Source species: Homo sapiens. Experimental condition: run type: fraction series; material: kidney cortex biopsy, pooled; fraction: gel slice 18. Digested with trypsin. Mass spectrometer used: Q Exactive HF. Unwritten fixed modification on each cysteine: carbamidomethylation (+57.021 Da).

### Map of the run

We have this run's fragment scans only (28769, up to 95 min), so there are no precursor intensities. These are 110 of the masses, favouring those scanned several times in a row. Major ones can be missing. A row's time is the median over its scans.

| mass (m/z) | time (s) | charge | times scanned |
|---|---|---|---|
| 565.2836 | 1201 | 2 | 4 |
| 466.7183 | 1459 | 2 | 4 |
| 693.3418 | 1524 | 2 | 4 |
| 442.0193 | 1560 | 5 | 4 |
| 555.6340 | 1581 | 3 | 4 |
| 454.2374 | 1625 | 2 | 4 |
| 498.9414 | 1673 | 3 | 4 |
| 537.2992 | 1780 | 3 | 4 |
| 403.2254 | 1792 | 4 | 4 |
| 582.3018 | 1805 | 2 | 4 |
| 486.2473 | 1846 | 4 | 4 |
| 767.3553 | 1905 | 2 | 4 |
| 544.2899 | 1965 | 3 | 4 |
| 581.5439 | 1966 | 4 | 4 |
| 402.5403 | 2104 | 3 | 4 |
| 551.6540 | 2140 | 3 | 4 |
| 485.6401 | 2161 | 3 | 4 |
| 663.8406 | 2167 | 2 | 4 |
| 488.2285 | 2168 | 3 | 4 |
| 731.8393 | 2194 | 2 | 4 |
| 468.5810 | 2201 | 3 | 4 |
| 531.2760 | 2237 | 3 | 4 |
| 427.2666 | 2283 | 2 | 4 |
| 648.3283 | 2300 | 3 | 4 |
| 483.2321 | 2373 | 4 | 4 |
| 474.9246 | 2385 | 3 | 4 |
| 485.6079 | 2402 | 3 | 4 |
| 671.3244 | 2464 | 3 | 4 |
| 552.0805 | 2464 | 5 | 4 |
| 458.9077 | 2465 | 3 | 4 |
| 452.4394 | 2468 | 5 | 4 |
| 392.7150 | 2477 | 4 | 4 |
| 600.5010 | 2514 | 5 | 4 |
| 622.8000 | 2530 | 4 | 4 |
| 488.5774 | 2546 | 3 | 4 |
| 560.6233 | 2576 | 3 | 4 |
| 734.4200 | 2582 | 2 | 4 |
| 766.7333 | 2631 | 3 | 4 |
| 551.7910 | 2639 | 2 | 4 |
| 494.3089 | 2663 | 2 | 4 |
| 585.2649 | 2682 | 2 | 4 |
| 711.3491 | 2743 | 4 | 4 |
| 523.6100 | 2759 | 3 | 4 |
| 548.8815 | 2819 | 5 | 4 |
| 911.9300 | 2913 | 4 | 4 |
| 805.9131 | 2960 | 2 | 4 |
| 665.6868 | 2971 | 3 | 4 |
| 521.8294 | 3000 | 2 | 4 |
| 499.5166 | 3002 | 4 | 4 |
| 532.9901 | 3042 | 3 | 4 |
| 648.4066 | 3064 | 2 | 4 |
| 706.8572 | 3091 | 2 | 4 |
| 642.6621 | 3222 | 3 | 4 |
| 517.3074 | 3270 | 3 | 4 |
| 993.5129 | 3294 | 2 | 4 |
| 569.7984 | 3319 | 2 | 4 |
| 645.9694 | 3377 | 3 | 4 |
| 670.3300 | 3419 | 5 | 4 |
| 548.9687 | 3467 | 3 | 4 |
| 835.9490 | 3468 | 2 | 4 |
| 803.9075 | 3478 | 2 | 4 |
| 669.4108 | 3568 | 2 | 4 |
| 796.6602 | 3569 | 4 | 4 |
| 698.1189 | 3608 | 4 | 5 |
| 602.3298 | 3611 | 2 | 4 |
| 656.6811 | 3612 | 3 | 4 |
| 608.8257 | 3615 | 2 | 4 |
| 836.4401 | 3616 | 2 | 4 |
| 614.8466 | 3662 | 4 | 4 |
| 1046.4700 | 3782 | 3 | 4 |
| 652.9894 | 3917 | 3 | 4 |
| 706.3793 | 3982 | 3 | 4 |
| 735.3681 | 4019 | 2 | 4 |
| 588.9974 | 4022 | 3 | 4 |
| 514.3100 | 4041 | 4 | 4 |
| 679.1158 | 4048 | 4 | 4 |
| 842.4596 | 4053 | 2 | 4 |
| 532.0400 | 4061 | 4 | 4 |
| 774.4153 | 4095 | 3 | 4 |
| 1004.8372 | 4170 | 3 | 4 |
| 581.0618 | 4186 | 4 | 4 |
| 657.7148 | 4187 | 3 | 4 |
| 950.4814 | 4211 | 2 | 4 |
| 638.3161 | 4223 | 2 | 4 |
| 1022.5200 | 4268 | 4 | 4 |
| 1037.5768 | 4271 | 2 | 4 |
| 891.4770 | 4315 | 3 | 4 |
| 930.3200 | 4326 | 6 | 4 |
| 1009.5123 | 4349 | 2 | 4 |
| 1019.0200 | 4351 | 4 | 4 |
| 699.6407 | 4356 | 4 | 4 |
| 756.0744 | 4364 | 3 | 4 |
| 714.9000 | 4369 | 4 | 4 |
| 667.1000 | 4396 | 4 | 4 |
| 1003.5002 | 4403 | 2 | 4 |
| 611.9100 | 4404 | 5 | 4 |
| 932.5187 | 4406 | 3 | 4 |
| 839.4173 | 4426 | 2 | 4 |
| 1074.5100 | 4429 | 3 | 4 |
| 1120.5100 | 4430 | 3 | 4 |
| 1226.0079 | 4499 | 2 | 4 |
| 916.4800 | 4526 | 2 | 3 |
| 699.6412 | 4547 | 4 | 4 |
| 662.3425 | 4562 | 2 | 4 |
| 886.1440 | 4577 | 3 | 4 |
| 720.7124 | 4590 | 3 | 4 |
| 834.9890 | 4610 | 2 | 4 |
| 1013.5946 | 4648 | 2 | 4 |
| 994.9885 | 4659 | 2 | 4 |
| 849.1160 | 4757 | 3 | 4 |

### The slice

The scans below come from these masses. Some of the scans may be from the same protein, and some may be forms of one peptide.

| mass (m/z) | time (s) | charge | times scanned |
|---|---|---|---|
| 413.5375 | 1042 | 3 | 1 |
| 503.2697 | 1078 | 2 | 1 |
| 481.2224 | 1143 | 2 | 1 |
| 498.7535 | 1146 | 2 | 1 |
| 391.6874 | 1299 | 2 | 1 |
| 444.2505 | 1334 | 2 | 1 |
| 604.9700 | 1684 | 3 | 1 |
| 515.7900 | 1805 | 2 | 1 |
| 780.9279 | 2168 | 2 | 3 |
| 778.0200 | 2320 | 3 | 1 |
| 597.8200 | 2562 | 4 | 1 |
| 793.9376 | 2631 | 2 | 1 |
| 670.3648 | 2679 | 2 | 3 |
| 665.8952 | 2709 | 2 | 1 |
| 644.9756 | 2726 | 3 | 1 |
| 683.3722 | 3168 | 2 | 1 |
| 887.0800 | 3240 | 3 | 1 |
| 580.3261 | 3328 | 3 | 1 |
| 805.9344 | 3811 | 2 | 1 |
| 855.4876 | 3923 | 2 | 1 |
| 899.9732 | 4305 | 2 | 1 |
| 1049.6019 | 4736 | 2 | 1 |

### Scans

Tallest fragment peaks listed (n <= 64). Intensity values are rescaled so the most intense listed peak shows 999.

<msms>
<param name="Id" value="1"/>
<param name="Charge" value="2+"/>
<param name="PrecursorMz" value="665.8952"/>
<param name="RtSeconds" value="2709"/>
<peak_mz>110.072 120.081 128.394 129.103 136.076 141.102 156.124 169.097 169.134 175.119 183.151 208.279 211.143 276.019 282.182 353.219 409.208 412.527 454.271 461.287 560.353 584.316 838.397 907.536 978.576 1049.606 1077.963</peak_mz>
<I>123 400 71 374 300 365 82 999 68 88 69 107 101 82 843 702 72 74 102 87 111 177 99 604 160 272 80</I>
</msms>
Best candidate: [Delta:H(2)C(2)]-AAIAAPILHVNSK - 35%
Ion assignments: y_5 at 584.32; y_8 at 907.54; y_8^2 at 454.27; y_9 at 978.58; y_10 at 1049.61; b_2 at 169.10; b_3 at 282.18; b_4 at 353.22; y_1-H2O at 129.10; a_2 at 141.10; int(PI-CO) at 183.15; int(PI) at 211.14; int(PILH) at 461.29; int(PILHV) at 560.35; imm(H) at 110.07

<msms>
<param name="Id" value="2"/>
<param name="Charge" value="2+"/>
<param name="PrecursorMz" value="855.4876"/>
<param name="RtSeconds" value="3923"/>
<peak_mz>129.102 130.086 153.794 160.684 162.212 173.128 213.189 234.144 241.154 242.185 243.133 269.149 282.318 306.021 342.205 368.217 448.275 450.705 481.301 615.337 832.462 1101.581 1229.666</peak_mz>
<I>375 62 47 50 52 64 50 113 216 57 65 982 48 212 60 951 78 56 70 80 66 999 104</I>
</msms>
Best candidate: [Delta:H(2)C(2)]-IEVIKPGDLGVDLTSK - 40%
Ion assignments: y_2 at 234.14; y_4 at 448.28; y_11 at 1101.58; y_12 at 1229.67; y_12^2 at 615.34; b_2 at 269.15; b_3 at 368.22; b_4 at 481.30; y_1-H2O at 129.10; y_1-NH3 at 130.09; a_2 at 241.15; int(IK) at 242.19

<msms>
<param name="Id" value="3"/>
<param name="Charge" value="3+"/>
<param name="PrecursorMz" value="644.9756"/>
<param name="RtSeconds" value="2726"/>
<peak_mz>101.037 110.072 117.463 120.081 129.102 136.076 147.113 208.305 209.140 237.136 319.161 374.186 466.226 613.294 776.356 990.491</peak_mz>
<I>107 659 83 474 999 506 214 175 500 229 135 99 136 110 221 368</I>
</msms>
Best candidate: HVENDGYKTIYFFGDK - 90%
Ion assignments: y_1 at 147.11; y_3 at 319.16; y_4 at 466.23; y_5 at 613.29; y_6 at 776.36; y_8 at 990.49; b_2 at 237.14; y_1-H2O at 129.10; a_2 at 209.14; imm(H) at 110.07; imm(F) at 120.08; imm(Y) at 136.08

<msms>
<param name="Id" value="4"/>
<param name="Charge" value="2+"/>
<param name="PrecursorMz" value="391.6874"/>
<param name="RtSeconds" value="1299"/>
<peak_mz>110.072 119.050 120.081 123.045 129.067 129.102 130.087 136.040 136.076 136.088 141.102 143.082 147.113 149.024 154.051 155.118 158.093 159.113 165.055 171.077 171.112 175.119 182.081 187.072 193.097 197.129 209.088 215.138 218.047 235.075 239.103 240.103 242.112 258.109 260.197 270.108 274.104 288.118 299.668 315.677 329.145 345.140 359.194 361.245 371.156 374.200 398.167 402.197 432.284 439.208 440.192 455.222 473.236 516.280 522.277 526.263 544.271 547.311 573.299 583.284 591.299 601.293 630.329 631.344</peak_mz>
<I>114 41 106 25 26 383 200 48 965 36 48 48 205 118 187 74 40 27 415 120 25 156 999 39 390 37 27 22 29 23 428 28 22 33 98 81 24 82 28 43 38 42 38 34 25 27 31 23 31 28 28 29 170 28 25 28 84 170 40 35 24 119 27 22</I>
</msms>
Best candidate: KSGEAAGY - 95%
Ion assignments: y_1 at 182.08; y_2 at 239.10; b_4 at 402.20; b_5 at 473.24; b_6 at 544.27; b_7 at 601.29; b_5-H2O at 455.22; b_6-H2O at 526.26; b_7-H2O at 583.28; a_6 at 516.28; a_7 at 573.30; int(AG) at 129.07; int(AA) at 143.08; int(GE) at 187.07; int(GEA) at 258.11; int(SGE) at 274.10; int(GEAA) at 329.15; int(SGEA) at 345.14; imm(Y) at 136.08

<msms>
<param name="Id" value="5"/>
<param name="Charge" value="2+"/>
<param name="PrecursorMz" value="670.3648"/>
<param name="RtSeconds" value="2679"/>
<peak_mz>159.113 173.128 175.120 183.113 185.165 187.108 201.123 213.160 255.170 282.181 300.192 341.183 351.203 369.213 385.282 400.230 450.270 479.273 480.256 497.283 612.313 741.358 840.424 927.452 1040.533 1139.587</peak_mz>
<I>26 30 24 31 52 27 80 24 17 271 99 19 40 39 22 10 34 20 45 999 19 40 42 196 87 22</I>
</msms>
Best candidate: LSVISVEDPPQR - 99%
Ion assignments: y_1 at 175.12; y_3 at 400.23; y_4 at 497.28; y_5 at 612.31; y_6 at 741.36; y_7 at 840.42; y_8 at 927.45; y_9 at 1040.53; y_10 at 1139.59; b_2 at 201.12; b_3 at 300.19; y_4-H2O at 479.27; y_4-NH3 at 480.26; b_2-H2O at 183.11; b_3-H2O at 282.18; a_2 at 173.13; int(SV-CO) at 159.11; int(VI-CO) at 185.17; int(SV) at 187.11; int(VI) at 213.16

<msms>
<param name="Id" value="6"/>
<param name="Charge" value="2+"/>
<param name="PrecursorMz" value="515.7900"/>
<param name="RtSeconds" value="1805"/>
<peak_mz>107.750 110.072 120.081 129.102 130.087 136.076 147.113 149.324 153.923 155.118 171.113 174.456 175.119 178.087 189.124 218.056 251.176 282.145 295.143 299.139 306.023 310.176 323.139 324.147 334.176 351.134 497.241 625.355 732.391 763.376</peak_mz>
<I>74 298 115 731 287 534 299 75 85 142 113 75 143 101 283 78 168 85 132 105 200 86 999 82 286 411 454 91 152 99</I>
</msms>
Best candidate: not identified

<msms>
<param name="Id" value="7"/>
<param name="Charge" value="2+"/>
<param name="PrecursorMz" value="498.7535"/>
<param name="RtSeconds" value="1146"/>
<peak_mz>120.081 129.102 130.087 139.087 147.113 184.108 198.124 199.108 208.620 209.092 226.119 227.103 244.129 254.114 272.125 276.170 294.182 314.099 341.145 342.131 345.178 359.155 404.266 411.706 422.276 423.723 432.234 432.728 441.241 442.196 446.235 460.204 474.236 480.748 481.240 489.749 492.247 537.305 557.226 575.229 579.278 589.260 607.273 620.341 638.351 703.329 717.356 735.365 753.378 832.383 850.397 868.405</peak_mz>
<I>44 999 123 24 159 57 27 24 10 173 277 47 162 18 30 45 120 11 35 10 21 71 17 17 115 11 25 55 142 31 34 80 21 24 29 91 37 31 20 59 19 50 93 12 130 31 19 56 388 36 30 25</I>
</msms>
Best candidate: DKDTDKFK - 99%
Ion assignments: y_1 at 147.11; y_2 at 294.18; y_3 at 422.28; y_4 at 537.31; y_5 at 638.35; y_6 at 753.38; y_7^2 at 441.24; b_2 at 244.13; b_3 at 359.16; b_4 at 460.20; b_5 at 575.23; b_6 at 703.33; b_7 at 850.40; y_1-H2O at 129.10; y_1-NH3 at 130.09; y_2-H2O at 276.17; y_3-H2O at 404.27; y_5-H2O at 620.34; y_6-H2O at 735.37; y_7-H2O^2 at 432.23; y_7-NH3^2 at 432.73; b_2-H2O at 226.12; b_2-NH3 at 227.10; b_3-H2O at 341.15; b_3-NH3 at 342.13; b_4-H2O at 442.20; b_5-H2O at 557.23; b_7-H2O at 832.38; parent-H2O^2 at 489.75; int(KDT) at 345.18; int(TDKF) at 492.25; imm(F) at 120.08

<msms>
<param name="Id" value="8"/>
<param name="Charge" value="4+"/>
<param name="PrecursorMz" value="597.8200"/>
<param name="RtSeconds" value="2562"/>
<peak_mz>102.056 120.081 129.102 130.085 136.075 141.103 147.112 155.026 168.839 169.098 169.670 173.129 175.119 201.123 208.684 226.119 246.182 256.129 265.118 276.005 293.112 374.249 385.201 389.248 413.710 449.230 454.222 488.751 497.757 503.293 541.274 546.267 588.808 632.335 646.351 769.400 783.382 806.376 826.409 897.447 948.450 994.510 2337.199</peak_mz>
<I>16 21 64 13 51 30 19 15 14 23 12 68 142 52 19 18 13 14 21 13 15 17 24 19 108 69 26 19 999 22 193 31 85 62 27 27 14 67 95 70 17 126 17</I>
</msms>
Best candidate: RGDIIEVLERPDPHWWRGR at M+1 - 60%
Ion assignments: y_1 at 175.12; y_3^3 at 130.09; y_6 at 897.45; y_6^2 at 449.23; y_7 at 994.51; y_7^2 at 497.76; y_8-H2O^2 at 546.27; imm(E) at 102.06

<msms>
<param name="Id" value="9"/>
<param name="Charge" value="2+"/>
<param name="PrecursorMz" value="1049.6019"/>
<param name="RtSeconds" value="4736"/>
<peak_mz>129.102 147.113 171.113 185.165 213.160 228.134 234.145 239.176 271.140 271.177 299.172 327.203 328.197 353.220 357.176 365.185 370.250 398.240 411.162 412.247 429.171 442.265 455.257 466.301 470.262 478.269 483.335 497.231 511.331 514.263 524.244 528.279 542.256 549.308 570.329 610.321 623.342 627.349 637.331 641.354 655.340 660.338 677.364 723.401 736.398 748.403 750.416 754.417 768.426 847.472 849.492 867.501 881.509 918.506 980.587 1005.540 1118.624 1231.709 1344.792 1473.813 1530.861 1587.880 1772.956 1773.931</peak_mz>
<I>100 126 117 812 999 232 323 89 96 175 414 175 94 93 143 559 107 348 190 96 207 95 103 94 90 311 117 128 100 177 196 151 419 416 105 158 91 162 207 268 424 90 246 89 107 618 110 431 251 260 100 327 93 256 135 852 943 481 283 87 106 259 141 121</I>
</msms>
Best candidate: LVIGGAGGELIISAVAQAIMSK - 99%
Ion assignments: y_1 at 147.11; y_2 at 234.15; y_3 at 365.19; y_4 at 478.27; y_5 at 549.31; y_6 at 677.36; y_7 at 748.40; y_8 at 847.47; y_9 at 918.51; y_10 at 1005.54; y_11 at 1118.62; y_12 at 1231.71; y_13 at 1344.79; y_15 at 1530.86; y_16 at 1587.88; y_19 at 1772.96; b_2 at 213.16; b_9 at 754.42; b_10 at 867.50; y_1-H2O at 129.10; y_6-NH3 at 660.34; b_9-H2O at 736.40; a_2 at 185.17; int(IG) at 171.11; int(IGG) at 228.13; int(AQA) at 271.14; int(VAQ) at 299.17; int(VIGG) at 327.20; int(GGEL) at 357.18

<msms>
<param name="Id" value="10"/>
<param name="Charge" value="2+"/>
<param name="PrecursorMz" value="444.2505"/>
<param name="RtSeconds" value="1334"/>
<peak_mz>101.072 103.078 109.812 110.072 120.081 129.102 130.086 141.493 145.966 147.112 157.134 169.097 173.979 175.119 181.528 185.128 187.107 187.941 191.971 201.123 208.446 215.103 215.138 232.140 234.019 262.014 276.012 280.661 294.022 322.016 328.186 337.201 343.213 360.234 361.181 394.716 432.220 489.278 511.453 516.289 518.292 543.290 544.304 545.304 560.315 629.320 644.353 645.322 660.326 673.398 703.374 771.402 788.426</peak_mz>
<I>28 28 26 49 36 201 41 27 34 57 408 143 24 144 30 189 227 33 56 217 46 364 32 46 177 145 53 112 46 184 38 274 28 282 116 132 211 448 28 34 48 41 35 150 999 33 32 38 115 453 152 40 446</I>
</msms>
Best candidate: VDIAEGRK - 99%
Ion assignments: y_1 at 147.11; y_3 at 360.23; y_4 at 489.28; y_5 at 560.32; y_5^2 at 280.66; y_6 at 673.40; y_6^2 at 337.20; y_7 at 788.43; y_7^2 at 394.72; b_2 at 215.10; b_3 at 328.19; y_1-H2O at 129.10; y_1-NH3 at 130.09; y_5-NH3 at 543.29; y_7-NH3 at 771.40; a_2 at 187.11; int(IA-CO) at 157.13; int(IA) at 185.13

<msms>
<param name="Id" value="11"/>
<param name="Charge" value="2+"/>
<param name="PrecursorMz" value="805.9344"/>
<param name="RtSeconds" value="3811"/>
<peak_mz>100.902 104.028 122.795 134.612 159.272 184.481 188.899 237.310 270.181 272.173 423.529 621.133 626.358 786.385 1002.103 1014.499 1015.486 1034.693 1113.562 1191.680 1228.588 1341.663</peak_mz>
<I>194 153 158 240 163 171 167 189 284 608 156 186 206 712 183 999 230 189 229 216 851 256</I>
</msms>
Best candidate: VGILDVDLCGPSIPR - 99%
Ion assignments: y_2 at 272.17; y_6 at 626.36; y_7 at 786.39; y_9 at 1014.50; y_10 at 1113.56; y_11 at 1228.59; y_12 at 1341.66; b_3 at 270.18

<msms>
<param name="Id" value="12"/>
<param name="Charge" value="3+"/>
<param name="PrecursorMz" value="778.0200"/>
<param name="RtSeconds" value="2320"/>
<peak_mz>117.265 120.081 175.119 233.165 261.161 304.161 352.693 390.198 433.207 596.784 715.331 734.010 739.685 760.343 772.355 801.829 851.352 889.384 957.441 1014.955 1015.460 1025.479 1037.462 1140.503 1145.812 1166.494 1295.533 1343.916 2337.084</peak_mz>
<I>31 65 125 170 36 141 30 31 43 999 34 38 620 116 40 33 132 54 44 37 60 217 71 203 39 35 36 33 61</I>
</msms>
Best candidate: DGPPLRGSNMDFREPTEEER - 90%
Ion assignments: y_1 at 175.12; y_2 at 304.16; y_3 at 433.21; y_6 at 760.34; y_7 at 889.38; y_9^2 at 596.78; y_19^3 at 739.69; b_10 at 1025.48; b_11 at 1140.50; b_18^2 at 1014.96; parent-NH3^3 at 772.36; imm(F) at 120.08; b_18^2 M+1 at 1015.46

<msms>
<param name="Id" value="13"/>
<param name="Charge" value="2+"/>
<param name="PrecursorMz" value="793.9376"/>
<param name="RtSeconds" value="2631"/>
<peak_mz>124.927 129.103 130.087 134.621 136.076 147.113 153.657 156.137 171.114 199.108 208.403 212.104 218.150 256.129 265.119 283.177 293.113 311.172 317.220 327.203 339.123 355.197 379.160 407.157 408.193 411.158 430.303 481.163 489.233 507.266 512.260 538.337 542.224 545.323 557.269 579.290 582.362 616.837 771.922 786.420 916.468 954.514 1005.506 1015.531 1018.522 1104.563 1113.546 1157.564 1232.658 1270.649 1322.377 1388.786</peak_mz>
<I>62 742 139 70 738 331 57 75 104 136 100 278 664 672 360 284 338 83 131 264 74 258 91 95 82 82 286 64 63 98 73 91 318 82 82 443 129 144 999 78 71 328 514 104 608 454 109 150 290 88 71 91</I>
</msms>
Best candidate: [Delta:H(2)C(2)]-TAGVKVETTEDLVAK - 80%
Ion assignments: y_1 at 147.11; y_2 at 218.15; y_3 at 317.22; y_4 at 430.30; y_5 at 545.32; y_9 at 1005.51; y_10 at 1104.56; y_11 at 1232.66; y_11^2 at 616.84; y_13 at 1388.79; b_2 at 199.11; b_3 at 256.13; b_4 at 355.20; b_6 at 582.36; b_11 at 1157.56; b_11^2 at 579.29; b_12 at 1270.65; y_1-H2O at 129.10; y_1-NH3 at 130.09; a_2 at 171.11; a_4 at 327.20

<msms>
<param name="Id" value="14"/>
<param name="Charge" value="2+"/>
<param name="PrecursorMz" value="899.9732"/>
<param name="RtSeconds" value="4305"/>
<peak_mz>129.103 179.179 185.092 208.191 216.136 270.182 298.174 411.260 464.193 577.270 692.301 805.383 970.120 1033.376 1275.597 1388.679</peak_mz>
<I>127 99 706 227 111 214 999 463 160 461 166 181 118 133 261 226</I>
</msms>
Best candidate: [Delta:H(2)C(2)]-TGIILNNELLDLCER - 85%
Ion assignments: y_3 at 464.19; y_4 at 577.27; y_5 at 692.30; y_6 at 805.38; y_10 at 1275.60; y_11 at 1388.68; b_2 at 185.09; b_3 at 298.17; b_4 at 411.26; a_3 at 270.18

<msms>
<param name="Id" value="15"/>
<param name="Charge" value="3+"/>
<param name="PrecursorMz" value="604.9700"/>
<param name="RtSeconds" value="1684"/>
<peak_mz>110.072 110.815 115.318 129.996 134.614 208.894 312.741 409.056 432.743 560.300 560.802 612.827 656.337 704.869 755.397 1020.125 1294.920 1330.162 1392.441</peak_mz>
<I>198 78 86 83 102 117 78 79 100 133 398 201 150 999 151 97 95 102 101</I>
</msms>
Best candidate: GSGTTPSPVSGDRVGGAPGR at M+1 - 60%
Ion assignments: y_13^2 at 612.83; y_14^2 at 656.34; y_15^2 at 704.87; y_16^2 at 755.40

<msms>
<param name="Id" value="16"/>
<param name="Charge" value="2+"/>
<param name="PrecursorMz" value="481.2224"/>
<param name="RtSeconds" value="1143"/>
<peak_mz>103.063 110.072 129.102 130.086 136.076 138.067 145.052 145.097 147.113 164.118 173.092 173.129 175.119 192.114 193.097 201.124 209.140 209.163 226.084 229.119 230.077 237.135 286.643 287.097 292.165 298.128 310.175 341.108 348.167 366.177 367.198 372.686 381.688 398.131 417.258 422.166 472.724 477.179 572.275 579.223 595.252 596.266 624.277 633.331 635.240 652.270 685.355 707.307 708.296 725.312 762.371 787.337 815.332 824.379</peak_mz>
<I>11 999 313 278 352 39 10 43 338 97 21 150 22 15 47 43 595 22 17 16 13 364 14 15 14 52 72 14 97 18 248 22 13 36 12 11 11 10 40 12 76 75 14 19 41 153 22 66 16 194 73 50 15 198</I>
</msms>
Best candidate: HVENDGYK - 99%
Ion assignments: y_1 at 147.11; y_2 at 310.18; y_3 at 367.20; y_5 at 596.27; y_6 at 725.31; y_7 at 824.38; b_2 at 237.14; b_3 at 366.18; b_5 at 595.25; b_5^2 at 298.13; b_6 at 652.27; b_7 at 815.33; y_1-H2O at 129.10; y_1-NH3 at 130.09; y_2-H2O at 292.17; b_3-H2O at 348.17; b_6-NH3 at 635.24; a_2 at 209.14; a_6 at 624.28; a_7 at 787.34; int(VE-CO) at 201.12; int(VE) at 229.12; int(ND) at 230.08; int(NDG) at 287.10; imm(H) at 110.07; imm(Y) at 136.08

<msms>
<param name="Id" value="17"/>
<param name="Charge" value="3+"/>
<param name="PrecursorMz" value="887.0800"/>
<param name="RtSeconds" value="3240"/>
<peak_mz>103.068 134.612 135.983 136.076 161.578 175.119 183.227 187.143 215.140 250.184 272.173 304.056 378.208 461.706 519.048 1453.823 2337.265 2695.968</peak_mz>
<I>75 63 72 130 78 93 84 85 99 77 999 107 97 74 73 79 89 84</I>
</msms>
Best candidate: TIYFFGDKTMPGGNDHEIFTDPR at M+1 - 45% / TIYFFGDKTMPGGN[Deamidated]DHEIFTDPR - 15%
Deamidation and a 13C precursor both add about 1 Da.
Ion assignments for the leading candidate: y_1 at 175.12; y_2 at 272.17; b_2 at 215.14; b_3 at 378.21; a_2 at 187.14; imm(Y) at 136.08

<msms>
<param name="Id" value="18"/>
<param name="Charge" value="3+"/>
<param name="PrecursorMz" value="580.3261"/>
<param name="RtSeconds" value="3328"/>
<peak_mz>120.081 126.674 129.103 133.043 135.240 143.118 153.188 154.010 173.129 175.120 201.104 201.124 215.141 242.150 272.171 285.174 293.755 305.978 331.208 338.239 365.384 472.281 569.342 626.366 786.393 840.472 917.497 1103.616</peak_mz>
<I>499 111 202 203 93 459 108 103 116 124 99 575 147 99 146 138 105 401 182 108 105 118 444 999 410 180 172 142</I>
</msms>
Relative to scan 11, the neutral mass is about 128.10 Da heavier. Shared peaks include that scan's y_2, y_6 and y_7.
Best candidate: KVGILDVDLCGPSIPR - 90%
Ion assignments: y_1 at 175.12; y_2 at 272.17; y_4 at 472.28; y_5 at 569.34; y_5^2 at 285.17; y_6 at 626.37; y_7 at 786.39; b_8 at 840.47; imm(C(cam)) at 133.04

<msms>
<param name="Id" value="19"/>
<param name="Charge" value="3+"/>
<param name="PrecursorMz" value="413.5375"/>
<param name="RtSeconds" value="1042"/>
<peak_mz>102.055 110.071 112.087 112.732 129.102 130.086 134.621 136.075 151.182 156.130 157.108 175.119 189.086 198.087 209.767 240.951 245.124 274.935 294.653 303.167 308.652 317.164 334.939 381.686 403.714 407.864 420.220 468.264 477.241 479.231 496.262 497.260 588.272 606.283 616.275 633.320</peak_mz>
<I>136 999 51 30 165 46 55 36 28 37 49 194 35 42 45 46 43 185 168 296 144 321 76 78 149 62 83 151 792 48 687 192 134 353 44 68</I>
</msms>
Best candidate: RPGANHEGSASR - 90%
Ion assignments: y_1 at 175.12; y_4 at 420.22; y_5 at 477.24; y_6 at 606.28; b_5 at 496.26; b_6 at 633.32; b_6^2 at 317.16; b_7^2 at 381.69; y_1-H2O at 157.11; y_2-NH3 at 245.12; y_6-H2O at 588.27; b_5-NH3 at 479.23; b_6-NH3^2 at 308.65; a_5 at 468.26; parent-NH3^3 at 407.86; imm(E) at 102.06; imm(H) at 110.07; imm(R-NH3) at 112.09

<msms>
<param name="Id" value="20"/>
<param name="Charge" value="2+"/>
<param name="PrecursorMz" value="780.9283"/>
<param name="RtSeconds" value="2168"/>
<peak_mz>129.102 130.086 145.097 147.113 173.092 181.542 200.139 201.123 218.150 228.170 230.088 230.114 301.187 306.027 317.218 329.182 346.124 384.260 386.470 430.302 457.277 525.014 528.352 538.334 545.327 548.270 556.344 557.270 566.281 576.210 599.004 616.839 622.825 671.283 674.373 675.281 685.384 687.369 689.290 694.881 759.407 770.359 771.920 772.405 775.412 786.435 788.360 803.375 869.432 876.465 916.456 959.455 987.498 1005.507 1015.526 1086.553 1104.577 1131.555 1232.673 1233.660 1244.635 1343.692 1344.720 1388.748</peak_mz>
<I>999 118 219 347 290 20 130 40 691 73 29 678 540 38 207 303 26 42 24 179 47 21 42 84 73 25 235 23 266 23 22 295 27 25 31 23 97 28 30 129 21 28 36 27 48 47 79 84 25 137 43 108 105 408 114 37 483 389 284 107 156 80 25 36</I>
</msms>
Best candidate: TAGVKVETTEDLVAK - 99%
Ion assignments: y_1 at 147.11; y_2 at 218.15; y_3 at 317.22; y_4 at 430.30; y_5 at 545.33; y_6 at 674.37; y_7 at 775.41; y_8 at 876.47; y_9 at 1005.51; y_10 at 1104.58; y_11 at 1232.67; y_11^2 at 616.84; y_13^2 at 694.88; b_2 at 173.09; b_3 at 230.11; b_4 at 329.18; b_5 at 457.28; b_6 at 556.34; b_7 at 685.38; b_8 at 786.44; b_11 at 1131.56; b_11^2 at 566.28; b_12 at 1244.64; b_12^2 at 622.83; b_13 at 1343.69; y_1-H2O at 129.10; y_1-NH3 at 130.09; y_2-H2O at 200.14; y_2-NH3 at 201.12; y_9-H2O at 987.50; b_6-H2O at 538.33; b_11-H2O^2 at 557.27; a_2 at 145.10; a_4 at 301.19; a_6 at 528.35; parent-H2O^2 at 771.92; int(VK) at 228.17; int(TED) at 346.12; int(GVKV) at 384.26

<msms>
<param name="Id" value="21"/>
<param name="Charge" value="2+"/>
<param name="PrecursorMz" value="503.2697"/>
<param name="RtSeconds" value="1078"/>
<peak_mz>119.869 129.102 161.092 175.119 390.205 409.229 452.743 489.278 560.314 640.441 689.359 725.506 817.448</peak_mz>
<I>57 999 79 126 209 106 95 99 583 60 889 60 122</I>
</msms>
Best candidate: TSKEAVSQR - 99%
Ion assignments: y_1 at 175.12; y_3 at 390.21; y_4 at 489.28; y_5 at 560.31; y_6 at 689.36; y_7 at 817.45; y_7^2 at 409.23; y_8^2 at 452.74; a_2 at 161.09

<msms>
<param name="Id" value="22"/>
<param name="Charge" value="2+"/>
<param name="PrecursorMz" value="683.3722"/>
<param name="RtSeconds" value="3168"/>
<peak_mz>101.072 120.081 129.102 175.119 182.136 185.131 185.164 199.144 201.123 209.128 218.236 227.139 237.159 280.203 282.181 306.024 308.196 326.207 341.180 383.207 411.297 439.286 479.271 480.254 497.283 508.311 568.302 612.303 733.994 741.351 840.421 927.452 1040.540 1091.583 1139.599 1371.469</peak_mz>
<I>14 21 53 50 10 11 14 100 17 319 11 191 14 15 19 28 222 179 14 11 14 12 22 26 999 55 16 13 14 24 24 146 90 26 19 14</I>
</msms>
Against scan 5, the neutral mass is about 26.01 Da heavier. The peaks in common include scan 5's y_1, y_4, y_5, y_6, y_7, y_8, y_9 and y_10. Shifted by that mass: scan 5's b_2 to 227.14, b_3 to 326.21.
Best candidate: [Delta:H(2)C(2)]-LSVISVEDPPQR - 85%
Ion assignments: y_1 at 175.12; y_4 at 497.28; y_5 at 612.30; y_6 at 741.35; y_7 at 840.42; y_8 at 927.45; y_9 at 1040.54; y_10 at 1139.60; b_2 at 227.14; b_3 at 326.21; y_3-NH3 at 383.21; y_4-H2O at 479.27; y_4-NH3 at 480.25; b_2-H2O at 209.13; b_3-H2O at 308.20; b_5-H2O at 508.31; a_2 at 199.14; int(IS) at 201.12; imm(Q) at 101.07

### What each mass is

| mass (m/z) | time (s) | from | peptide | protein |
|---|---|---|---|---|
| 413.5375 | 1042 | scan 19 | RPGANHEGSASR | SLC39A1 |
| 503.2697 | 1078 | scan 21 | TSKEAVSQR | AP2A2 |
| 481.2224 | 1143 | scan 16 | HVENDGYK | PMM2 |
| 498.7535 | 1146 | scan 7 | DKDTDKFK | EIF4H |
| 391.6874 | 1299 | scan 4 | KSGEAAGY | GGT5 |
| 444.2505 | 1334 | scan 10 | VDIAEGRK | EIF4H |
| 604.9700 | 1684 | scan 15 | GSGTTPSPVSGDRVGGAPGR at M+1 (uncertain) | GGT5, if the peptide is right |
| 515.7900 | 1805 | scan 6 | unknown | - |
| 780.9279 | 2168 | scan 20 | TAGVKVETTEDLVAK | ETFB |
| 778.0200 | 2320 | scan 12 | DGPPLRGSNMDFREPTEEER | EIF4H |
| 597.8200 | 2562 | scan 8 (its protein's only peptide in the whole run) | RGDIIEVLERPDPHWWRGR at M+1 (uncertain) | GRAP, if the peptide is right (rests on one peptide) |
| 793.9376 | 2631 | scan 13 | [Delta:H(2)C(2)]-TAGVKVETTEDLVAK (uncertain) | ETFB, if the peptide is right |
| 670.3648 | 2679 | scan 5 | LSVISVEDPPQR | ETFB |
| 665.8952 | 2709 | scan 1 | [Delta:H(2)C(2)]-AAIAAPILHVNSK (only a guess) | GGT5, if the peptide is right |
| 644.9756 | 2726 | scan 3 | HVENDGYKTIYFFGDK | PMM2 |
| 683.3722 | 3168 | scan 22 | [Delta:H(2)C(2)]-LSVISVEDPPQR | ETFB |
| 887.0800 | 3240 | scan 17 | TIYFFGDKTMPGGNDHEIFTDPR at M+1 (only a guess) | PMM2, if the peptide is right |
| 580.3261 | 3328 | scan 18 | KVGILDVDLCGPSIPR | NUBP2 |
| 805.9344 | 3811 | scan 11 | VGILDVDLCGPSIPR | NUBP2 |
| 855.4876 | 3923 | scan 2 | [Delta:H(2)C(2)]-IEVIKPGDLGVDLTSK (only a guess) | ETFB, if the peptide is right |
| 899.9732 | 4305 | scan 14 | [Delta:H(2)C(2)]-TGIILNNELLDLCER | GGT5 |
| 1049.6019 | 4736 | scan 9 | LVIGGAGGELIISAVAQAIMSK | GGT5 |

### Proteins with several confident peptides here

- Scans 3 and 16: 2 peptides of Phosphomannomutase 2 (PMM2, O15305). These scans cover residues 195-210 of its 246 residues. Scan 17 may belong here too.
- Scans 4, 9 and 14: 3 peptides of Glutathione hydrolase 5 proenzyme (GGT5, P36269). These scans cover residues 420-434, 485-506 and 579-586 of its 586 residues. Scans 1 and 15 may belong here too.
- Scans 5, 20 and 22: 2 peptides of Electron transfer flavoprotein subunit beta (ETFB, P38117). These scans cover residues 222-248 of its 255 residues. Scans 2 and 13 may belong here too.
- Scans 7, 10 and 12: 3 peptides of Eukaryotic translation initiation factor 4H (EIF4H, Q15056). These scans cover residues 75-82, 113-120 and 186-205 of its 248 residues.
- Scans 11 and 18: 2 peptides of Cytosolic Fe-S cluster assembly factor NUBP2 (NUBP2, Q9Y5Y2). These scans cover residues 45-60 of its 271 residues.